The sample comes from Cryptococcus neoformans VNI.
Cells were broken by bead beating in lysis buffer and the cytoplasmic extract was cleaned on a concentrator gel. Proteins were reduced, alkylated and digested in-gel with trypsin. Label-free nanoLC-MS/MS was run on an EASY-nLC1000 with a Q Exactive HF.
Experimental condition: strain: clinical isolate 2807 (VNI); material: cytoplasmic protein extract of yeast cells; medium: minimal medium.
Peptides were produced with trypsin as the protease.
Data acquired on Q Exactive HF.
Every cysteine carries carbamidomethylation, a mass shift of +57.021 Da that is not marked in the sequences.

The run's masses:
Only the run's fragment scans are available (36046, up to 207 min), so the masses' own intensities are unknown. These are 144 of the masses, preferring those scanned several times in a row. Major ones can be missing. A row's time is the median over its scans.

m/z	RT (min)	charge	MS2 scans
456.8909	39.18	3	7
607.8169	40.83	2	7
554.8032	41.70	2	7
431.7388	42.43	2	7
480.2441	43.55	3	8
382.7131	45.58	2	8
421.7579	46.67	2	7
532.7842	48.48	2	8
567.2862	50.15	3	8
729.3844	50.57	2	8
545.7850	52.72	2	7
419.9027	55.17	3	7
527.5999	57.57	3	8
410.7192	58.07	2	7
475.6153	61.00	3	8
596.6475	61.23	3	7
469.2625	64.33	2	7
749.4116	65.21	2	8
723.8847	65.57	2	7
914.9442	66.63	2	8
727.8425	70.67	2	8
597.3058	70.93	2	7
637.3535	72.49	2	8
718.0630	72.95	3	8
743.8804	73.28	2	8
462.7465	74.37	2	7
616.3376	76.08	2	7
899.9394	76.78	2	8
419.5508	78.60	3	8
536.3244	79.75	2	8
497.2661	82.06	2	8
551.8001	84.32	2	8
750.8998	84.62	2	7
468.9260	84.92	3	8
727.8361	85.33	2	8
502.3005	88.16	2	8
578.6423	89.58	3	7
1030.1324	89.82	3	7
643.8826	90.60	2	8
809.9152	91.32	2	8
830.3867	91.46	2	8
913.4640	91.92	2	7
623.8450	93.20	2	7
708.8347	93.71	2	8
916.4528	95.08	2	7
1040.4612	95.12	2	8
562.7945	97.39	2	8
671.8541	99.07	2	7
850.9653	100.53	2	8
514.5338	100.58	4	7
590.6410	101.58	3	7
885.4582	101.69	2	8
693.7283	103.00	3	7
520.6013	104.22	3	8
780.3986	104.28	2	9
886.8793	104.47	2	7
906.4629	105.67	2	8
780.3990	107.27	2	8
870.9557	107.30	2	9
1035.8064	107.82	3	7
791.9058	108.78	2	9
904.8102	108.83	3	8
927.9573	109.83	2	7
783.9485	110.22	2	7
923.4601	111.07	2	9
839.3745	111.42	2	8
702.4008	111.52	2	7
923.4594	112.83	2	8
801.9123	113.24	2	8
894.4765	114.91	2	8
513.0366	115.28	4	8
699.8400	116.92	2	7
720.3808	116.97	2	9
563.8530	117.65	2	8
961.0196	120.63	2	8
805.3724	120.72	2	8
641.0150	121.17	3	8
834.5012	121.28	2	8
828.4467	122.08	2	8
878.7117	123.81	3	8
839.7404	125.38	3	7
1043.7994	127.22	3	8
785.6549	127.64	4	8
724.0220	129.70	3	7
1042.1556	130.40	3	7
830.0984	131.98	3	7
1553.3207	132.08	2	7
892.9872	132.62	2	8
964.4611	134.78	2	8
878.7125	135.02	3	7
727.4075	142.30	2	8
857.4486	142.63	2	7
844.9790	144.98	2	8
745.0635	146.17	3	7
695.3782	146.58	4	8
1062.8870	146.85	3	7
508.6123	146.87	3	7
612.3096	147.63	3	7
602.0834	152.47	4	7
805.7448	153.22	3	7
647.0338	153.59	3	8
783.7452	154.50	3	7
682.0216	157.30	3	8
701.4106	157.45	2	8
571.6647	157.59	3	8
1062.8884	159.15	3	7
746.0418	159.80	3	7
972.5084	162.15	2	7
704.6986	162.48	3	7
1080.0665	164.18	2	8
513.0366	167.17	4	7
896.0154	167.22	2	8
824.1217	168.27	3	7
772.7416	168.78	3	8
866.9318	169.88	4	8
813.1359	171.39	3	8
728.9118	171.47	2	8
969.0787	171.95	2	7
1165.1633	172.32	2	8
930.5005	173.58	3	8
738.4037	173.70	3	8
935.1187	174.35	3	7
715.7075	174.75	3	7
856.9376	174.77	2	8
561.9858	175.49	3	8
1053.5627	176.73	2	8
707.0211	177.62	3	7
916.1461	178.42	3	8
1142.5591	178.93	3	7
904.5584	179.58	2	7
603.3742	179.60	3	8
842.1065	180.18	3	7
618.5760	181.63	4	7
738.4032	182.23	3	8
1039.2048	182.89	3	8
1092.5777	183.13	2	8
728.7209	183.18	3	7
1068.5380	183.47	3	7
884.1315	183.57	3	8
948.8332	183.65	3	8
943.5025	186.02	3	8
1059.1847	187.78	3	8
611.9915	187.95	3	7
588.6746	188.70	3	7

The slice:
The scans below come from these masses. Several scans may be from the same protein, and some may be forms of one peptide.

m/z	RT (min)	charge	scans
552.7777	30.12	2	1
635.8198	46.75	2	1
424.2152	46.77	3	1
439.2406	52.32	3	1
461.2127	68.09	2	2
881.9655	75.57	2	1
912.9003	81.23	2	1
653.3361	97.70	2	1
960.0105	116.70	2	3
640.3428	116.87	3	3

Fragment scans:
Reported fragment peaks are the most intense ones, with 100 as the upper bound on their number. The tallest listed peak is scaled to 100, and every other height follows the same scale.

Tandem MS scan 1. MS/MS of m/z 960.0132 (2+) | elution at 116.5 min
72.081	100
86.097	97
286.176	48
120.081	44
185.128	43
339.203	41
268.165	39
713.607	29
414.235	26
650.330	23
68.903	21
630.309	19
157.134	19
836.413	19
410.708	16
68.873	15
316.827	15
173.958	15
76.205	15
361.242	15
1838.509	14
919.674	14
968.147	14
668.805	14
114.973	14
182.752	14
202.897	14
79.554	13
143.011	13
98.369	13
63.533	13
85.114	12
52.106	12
Putative peptide: IATAGTDGIVAIWDSSTLK (0.90)
From: WD-repeat protein (CNAG_01547, J9VTG9)
Fragment ions:
ion	m/z
Imm-V	72.081
Imm-L/I	86.097
b3	286.176
b2	185.128
b4-H2O	339.203
b3-H2O	268.165
b5	414.235
y6	650.330
b7	630.309
a2	157.134
y7	836.413
y3	361.242

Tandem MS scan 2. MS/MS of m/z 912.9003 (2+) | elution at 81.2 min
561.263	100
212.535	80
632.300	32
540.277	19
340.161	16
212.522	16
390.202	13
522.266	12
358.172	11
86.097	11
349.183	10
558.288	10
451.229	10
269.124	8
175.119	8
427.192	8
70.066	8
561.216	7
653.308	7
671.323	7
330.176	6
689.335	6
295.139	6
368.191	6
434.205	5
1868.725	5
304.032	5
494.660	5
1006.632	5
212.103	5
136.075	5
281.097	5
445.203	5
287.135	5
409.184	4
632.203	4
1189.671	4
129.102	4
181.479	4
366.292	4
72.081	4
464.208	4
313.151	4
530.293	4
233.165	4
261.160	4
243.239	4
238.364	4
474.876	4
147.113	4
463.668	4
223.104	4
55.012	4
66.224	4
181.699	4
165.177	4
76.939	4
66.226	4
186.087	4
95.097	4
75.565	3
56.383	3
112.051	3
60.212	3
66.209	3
Putative peptide: GGATASLMACSWAPDSSR (0.99)
From: WD-repeat protein (CNAG_01547, J9VTG9)
Fragment ions:
ion	m/z
y5	561.263
y6	632.300
b7-H2O	540.277
b5-H2O	340.161
b5	358.172
Imm-L/I	86.097
y3	349.183
b7	558.288
b4-H2O	269.124
y1	175.119
b6-H2O	427.192
Imm-P	70.066
b8-H2O	671.323
a5	330.176
b8	689.335
b6	445.203
b4	287.135
y4	464.208
a7	530.293
b3	186.087

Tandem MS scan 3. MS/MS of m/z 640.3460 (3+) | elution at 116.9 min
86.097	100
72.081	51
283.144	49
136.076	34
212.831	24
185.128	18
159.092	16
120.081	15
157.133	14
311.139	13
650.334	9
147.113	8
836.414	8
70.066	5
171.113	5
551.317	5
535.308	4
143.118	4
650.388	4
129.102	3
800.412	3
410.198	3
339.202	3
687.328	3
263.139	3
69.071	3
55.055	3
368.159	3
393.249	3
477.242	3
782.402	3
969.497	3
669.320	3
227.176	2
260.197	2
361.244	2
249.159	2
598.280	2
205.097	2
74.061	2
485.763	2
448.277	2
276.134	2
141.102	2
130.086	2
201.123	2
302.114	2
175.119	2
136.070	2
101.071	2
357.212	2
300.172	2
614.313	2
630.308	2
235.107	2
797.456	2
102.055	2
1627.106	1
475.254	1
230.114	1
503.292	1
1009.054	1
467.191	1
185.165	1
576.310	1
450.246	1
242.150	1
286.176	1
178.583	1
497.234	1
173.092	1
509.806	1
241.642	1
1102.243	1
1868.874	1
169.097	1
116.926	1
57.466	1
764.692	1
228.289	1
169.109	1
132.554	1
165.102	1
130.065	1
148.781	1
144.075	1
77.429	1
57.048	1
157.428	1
The same neutral mass as scan 1, at another charge and at about the same time. Shared peaks include scan 1's b2, b3, b7, y3, y6 and y7.
Putative peptide: IATAGTDGIVAIWDSSTLK (0.90)
From: WD-repeat protein (CNAG_01547, J9VTG9)
Fragment ions:
ion	m/z
Imm-L/I	86.097
Imm-V	72.081
b2	185.128
Imm-W	159.092
a2	157.133
y6	650.334
y1	147.113
y7	836.414
internal GI	171.113
y5	535.308
internal GI-CO	143.118
y1-H2O	129.102
b9	800.412
y7-NH3²⁺	410.198
b4-H2O	339.202
b8	687.328
b9-H2O	782.402
b8-H2O	669.320
y2	260.197
y3	361.244
y1²⁺	74.061
y4	448.277
y1-NH3	130.086
internal WD	302.114
b4	357.212
internal IW	300.172
b7	630.308
y8²⁺	475.254
internal TAG	230.114
b3	286.176
internal AT	173.092

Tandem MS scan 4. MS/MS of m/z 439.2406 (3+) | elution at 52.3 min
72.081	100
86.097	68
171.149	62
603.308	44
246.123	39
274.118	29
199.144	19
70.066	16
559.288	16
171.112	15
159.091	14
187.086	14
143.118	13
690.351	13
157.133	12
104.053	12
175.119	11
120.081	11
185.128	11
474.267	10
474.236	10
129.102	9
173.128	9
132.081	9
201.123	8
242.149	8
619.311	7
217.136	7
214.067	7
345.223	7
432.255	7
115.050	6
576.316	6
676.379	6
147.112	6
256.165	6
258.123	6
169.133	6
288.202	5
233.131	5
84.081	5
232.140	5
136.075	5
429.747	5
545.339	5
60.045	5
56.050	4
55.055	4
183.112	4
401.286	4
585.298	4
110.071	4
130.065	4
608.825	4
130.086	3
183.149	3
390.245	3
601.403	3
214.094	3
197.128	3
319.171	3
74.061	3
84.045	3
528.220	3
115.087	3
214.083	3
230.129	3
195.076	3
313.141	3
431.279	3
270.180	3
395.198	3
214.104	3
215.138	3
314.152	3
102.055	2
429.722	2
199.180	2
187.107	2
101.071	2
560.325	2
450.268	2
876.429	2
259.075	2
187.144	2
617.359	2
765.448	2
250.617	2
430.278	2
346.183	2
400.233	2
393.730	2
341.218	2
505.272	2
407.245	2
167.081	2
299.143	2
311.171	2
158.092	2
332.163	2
Putative peptide: VVGLAWANDSKR (0.99)
From: WD-repeat protein (CNAG_01547, J9VTG9)
Fragment ions:
ion	m/z
Imm-V	72.081
Imm-L/I	86.097
a2	171.149
b2	199.144
y10²⁺	559.288
internal GL	171.112
Imm-W	159.091
internal GL-CO	143.118
y6	690.351
internal LA-CO	157.133
y1	175.119
internal LA	185.128
y8²⁺	474.236
internal GLA	242.149
y5	619.311
b3	256.165
internal AW	258.123
Imm-K-NH3	84.081
Imm-S	60.045
y11²⁺	608.825
y3	390.245
internal AW-CO	230.129
internal VGL	270.180
y7	876.429
internal VGLA	341.218
y4	505.272
y1-NH3	158.092

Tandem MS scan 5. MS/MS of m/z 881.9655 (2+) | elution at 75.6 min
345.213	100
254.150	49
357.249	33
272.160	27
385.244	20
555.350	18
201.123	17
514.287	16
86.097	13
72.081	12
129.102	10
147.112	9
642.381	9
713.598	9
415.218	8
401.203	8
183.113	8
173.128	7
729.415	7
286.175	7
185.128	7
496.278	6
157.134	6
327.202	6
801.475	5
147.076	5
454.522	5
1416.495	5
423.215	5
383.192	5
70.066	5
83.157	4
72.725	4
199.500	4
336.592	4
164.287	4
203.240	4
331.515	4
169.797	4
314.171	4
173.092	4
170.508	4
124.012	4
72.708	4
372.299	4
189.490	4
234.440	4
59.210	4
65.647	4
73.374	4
Putative peptide: VTAIEGSQFTSSPIPTK (0.99)
From: WD-repeat protein (CNAG_01547, J9VTG9)
Fragment ions:
ion	m/z
y3	345.213
b3-H2O	254.150
a4	357.249
b3	272.160
b4	385.244
y5	555.350
b2	201.123
b5	514.287
Imm-L/I	86.097
Imm-V	72.081
y1-H2O	129.102
y1	147.112
y6	642.381
internal TAIE	415.218
b2-H2O	183.113
a2	173.128
y7	729.415
internal TAI	286.175
internal AI	185.128
b5-H2O	496.278
internal AI-CO	157.134
y3-H2O	327.202
Imm-P	70.066
internal AIE	314.171
internal TA	173.092

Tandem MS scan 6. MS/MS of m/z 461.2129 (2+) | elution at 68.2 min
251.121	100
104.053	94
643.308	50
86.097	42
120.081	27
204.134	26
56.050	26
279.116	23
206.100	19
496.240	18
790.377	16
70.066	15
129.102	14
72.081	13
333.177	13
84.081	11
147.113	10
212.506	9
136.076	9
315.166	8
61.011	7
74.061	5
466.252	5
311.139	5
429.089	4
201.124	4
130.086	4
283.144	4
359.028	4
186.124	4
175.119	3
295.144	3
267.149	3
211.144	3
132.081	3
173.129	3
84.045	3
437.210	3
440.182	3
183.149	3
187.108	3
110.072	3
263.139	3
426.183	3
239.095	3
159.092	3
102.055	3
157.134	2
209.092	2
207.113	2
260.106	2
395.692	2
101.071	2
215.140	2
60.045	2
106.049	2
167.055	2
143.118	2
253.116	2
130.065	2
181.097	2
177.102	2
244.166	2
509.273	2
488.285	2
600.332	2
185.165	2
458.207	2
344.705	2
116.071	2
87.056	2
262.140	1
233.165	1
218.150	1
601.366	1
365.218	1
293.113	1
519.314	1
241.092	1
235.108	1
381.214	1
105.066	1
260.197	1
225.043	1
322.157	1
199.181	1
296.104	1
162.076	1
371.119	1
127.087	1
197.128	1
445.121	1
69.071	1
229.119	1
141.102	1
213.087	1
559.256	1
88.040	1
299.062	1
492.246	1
Putative peptide: MFFYEGK (0.99)
From: WD-repeat protein (CNAG_01547, J9VTG9)
Fragment ions:
ion	m/z
a2	251.121
Imm-M	104.053
y5	643.308
Imm-F	120.081
y2	204.134
b2	279.116
y4	496.240
y6	790.377
y1-H2O	129.102
y3	333.177
Imm-K-NH3	84.081
y1	147.113
Imm-Y	136.076
y3-H2O	315.166
internal FY	311.139
y1-NH3	130.086
internal FY-CO	283.144
y2-H2O	186.124
internal FF	295.144
internal FF-CO	267.149
Imm-E-H2O	84.045
internal FYE	440.182
y2-NH3	187.108
b3	426.183
Imm-E	102.055
y6²⁺	395.692
internal FFY	458.207
internal YE	293.113
y5²⁺	322.157

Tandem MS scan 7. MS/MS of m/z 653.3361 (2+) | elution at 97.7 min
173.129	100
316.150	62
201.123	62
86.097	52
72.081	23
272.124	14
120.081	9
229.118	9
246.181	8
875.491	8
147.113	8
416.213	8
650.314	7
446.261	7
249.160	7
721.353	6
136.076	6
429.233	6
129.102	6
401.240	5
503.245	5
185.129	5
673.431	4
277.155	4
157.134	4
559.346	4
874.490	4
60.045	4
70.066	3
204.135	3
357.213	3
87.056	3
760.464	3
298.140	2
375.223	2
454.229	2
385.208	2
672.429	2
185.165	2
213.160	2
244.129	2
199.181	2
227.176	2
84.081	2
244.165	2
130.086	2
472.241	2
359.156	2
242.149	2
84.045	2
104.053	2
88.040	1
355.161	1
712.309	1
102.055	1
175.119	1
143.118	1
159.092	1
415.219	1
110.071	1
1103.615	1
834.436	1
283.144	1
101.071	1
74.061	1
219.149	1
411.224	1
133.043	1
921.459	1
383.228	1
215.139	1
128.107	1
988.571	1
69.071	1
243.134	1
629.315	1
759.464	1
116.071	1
Putative peptide: GDVLSLAFSPDGK (0.99)
From: WD-repeat protein (CNAG_01547, J9VTG9)
Fragment ions:
ion	m/z
Imm-L/I	86.097
Imm-V	72.081
b3	272.124
Imm-F	120.081
y1	147.113
y4	416.213
y6	650.314
y7	721.353
y1-H2O	129.102
y5	503.245
Imm-S	60.045
Imm-P	70.066
y2	204.135
a4	357.213
b5-H2O	454.229
b4	385.208
a3	244.129
Imm-K-NH3	84.081
y1-NH3	130.086
b5	472.241
Imm-D	88.040
internal DVLS	415.219
y8	834.436
Likely also present: SLDLDSIIAEVK (2+, m/z 651.86): b2 201.123, y2 246.181, b3 316.150, y3 375.223, b4 429.233, y4 446.261, y5 559.346, y6 672.429, y7 759.464, y8 874.490

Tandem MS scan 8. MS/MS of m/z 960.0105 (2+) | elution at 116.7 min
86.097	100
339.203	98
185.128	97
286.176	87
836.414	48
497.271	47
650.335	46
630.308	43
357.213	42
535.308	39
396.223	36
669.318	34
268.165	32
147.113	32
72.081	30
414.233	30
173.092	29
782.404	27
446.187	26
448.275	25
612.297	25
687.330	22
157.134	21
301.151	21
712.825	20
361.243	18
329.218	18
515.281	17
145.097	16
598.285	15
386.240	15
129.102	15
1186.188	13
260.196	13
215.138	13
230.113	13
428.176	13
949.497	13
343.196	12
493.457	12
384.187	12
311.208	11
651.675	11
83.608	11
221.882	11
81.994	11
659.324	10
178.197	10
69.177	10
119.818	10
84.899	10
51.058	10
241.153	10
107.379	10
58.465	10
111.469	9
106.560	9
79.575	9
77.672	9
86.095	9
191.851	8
Same precursor as scan 1 and at about the same time. Recurring here: scan 1's b2, b3, b5, b7, y3, y6 and y7.
Putative peptide: IATAGTDGIVAIWDSSTLK (0.99)
From: WD-repeat protein (CNAG_01547, J9VTG9)
Fragment ions:
ion	m/z
Imm-L/I	86.097
b4-H2O	339.203
b2	185.128
b3	286.176
y7	836.414
b6-H2O	497.271
y6	650.335
b7	630.308
b4	357.213
y5	535.308
b5-H2O	396.223
b8-H2O	669.318
b3-H2O	268.165
y1	147.113
Imm-V	72.081
b5	414.233
internal AT	173.092
b9-H2O	782.404
y4	448.275
b7-H2O	612.297
b8	687.330
a2	157.134
internal ATAG	301.151
y3	361.243
a4	329.218
b6	515.281
internal AT-CO	145.097
a5	386.240
y1-H2O	129.102
y2	260.196
internal TL	215.138
internal TAG	230.113
y8	949.497

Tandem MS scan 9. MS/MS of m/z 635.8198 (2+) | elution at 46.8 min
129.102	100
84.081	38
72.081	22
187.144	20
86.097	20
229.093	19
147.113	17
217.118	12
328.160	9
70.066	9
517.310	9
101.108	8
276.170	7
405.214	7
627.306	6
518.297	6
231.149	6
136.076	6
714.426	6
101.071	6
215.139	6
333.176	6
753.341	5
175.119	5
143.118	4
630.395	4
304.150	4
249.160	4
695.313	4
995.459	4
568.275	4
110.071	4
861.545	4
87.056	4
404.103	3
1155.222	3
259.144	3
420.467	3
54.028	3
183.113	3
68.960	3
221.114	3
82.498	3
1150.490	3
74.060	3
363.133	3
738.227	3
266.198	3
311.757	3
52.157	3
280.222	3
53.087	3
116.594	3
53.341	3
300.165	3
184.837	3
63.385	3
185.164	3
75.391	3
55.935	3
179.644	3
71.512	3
Putative peptide: KFEIGEAYGEK (0.99)
From: WD-repeat protein (CNAG_01547, J9VTG9)
Fragment ions:
ion	m/z
y1-H2O	129.102
Imm-K-NH3	84.081
Imm-L/I	86.097
y1	147.113
a1	101.108
b2	276.170
b3	405.214
precursor-NH3²⁺	627.306
b4	518.297
Imm-Y	136.076
y3	333.176
y7	753.341
y9	995.459
b2-NH3	259.144

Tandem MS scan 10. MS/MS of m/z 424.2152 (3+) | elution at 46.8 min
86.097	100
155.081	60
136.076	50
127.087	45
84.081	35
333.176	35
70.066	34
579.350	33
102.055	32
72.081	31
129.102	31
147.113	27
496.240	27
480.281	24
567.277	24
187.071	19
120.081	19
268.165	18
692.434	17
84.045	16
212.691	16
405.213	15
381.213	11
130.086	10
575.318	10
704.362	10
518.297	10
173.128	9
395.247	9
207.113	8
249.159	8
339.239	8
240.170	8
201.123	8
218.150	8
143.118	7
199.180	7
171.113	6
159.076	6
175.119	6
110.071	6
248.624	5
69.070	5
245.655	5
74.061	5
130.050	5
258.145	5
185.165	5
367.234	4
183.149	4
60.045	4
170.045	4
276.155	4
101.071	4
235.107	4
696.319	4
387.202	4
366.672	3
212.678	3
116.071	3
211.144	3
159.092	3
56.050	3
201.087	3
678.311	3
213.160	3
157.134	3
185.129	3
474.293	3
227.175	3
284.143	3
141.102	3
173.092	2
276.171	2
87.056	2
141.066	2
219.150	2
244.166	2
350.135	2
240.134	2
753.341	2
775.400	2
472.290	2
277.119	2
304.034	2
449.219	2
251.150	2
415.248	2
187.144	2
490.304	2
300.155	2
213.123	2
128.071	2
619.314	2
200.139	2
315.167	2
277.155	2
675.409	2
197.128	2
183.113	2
The same neutral mass as scan 9, in a different charge state and at about the same time. Shared peaks include scan 9's b2, b3, b4, y1, y3 and y7.
Putative peptide: KFEIGEAYGEK (0.99)
From: WD-repeat protein (CNAG_01547, J9VTG9)
Fragment ions:
ion	m/z
Imm-L/I	86.097
Imm-Y	136.076
Imm-K-NH3	84.081
y3	333.176
Imm-E	102.055
y1-H2O	129.102
y1	147.113
y4	496.240
y5	567.277
Imm-F	120.081
Imm-E-H2O	84.045
b3	405.213
y1-NH3	130.086
b5	575.318
b6	704.362
b4	518.297
y4²⁺	248.624
y1²⁺	74.061
y2-H2O	258.145
y2	276.155
y6	696.319
b3-H2O	387.202
y6-H2O	678.311
y5²⁺	284.143
b2	276.171
internal YGE	350.135
y7	753.341
b7	775.400
a4	490.304
internal EIG	300.155
y3-H2O	315.167

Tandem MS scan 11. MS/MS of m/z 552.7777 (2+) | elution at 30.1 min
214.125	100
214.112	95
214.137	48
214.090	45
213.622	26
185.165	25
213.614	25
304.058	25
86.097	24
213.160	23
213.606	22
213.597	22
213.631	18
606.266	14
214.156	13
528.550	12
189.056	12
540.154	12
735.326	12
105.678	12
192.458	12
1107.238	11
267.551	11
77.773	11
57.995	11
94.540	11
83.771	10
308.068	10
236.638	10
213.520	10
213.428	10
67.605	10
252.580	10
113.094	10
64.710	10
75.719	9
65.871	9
Putative peptide: LVSAGADGCVR (0.60)
From: WD-repeat protein (CNAG_01547, J9VTG9), if the peptide is right
Fragment ions:
ion	m/z
a2	185.165
Imm-L/I	86.097
b2	213.160
y5	606.266

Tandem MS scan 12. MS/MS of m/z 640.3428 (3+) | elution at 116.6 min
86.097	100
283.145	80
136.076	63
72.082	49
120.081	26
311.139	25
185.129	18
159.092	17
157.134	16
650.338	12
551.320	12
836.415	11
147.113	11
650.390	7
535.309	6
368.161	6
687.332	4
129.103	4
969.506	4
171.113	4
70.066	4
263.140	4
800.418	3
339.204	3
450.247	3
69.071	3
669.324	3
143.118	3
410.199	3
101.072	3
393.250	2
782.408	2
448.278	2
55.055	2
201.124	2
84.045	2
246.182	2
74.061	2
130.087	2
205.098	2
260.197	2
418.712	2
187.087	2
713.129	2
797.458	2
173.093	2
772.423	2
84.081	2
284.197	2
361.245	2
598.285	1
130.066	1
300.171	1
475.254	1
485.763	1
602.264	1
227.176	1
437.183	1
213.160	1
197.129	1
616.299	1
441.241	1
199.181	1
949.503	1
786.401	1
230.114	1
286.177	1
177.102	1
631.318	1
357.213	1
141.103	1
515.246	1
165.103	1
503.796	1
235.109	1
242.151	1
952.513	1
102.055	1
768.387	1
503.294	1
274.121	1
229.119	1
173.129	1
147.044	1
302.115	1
Same neutral mass as scan 8, in a different charge state and at about the same time. Shared peaks include that scan's y1, y2, y3, y4, y5, y6, y7 and y8.
Putative peptide: IATAGTDGIVAIWDSSTLK (0.99)
From: WD-repeat protein (CNAG_01547, J9VTG9)
Fragment ions:
ion	m/z
Imm-L/I	86.097
Imm-V	72.082
b2	185.129
Imm-W	159.092
a2	157.134
y6	650.338
y7	836.415
y1	147.113
y5	535.309
b8	687.332
y1-H2O	129.103
internal GI	171.113
b9	800.418
b4-H2O	339.204
b8-H2O	669.324
internal GI-CO	143.118
y7-NH3²⁺	410.199
b9-H2O	782.408
y4	448.278
y1²⁺	74.061
y1-NH3	130.087
y2	260.197
y7²⁺	418.712
internal AT	173.093
a9	772.423
Imm-K-NH3	84.081
internal IVA	284.197
y3	361.245
internal IW	300.171
y8²⁺	475.254
internal IV	213.160
y8	949.503
internal TAG	230.114
b3	286.177
b4	357.213
b11-H2O	952.513
internal WD-CO	274.121
internal WD	302.115

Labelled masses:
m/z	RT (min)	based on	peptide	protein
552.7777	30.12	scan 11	LVSAGADGCVR (uncertain)	WD-repeat protein (J9VTG9), if the peptide is right
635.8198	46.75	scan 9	KFEIGEAYGEK	WD-repeat protein (J9VTG9)
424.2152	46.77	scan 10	KFEIGEAYGEK	WD-repeat protein (J9VTG9)
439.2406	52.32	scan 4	VVGLAWANDSKR	WD-repeat protein (J9VTG9)
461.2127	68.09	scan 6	MFFYEGK	WD-repeat protein (J9VTG9)
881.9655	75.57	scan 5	VTAIEGSQFTSSPIPTK	WD-repeat protein (J9VTG9)
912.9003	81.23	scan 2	GGATASLMACSWAPDSSR	WD-repeat protein (J9VTG9)
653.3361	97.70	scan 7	GDVLSLAFSPDGK	WD-repeat protein (J9VTG9)
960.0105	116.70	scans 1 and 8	IATAGTDGIVAIWDSSTLK	WD-repeat protein (J9VTG9)
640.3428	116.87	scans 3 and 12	IATAGTDGIVAIWDSSTLK	WD-repeat protein (J9VTG9)

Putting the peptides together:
- Scans 1, 2, 3, 4, 5, 6, 7, 8, 9, 10 and 12: 7 peptides of WD-repeat protein (CNAG_01547, J9VTG9). These scans cover residues 213-219, 230-266, 349-359, 395-411, 488-500 and 534-545 of its 606 residues. Scan 11 may belong here too.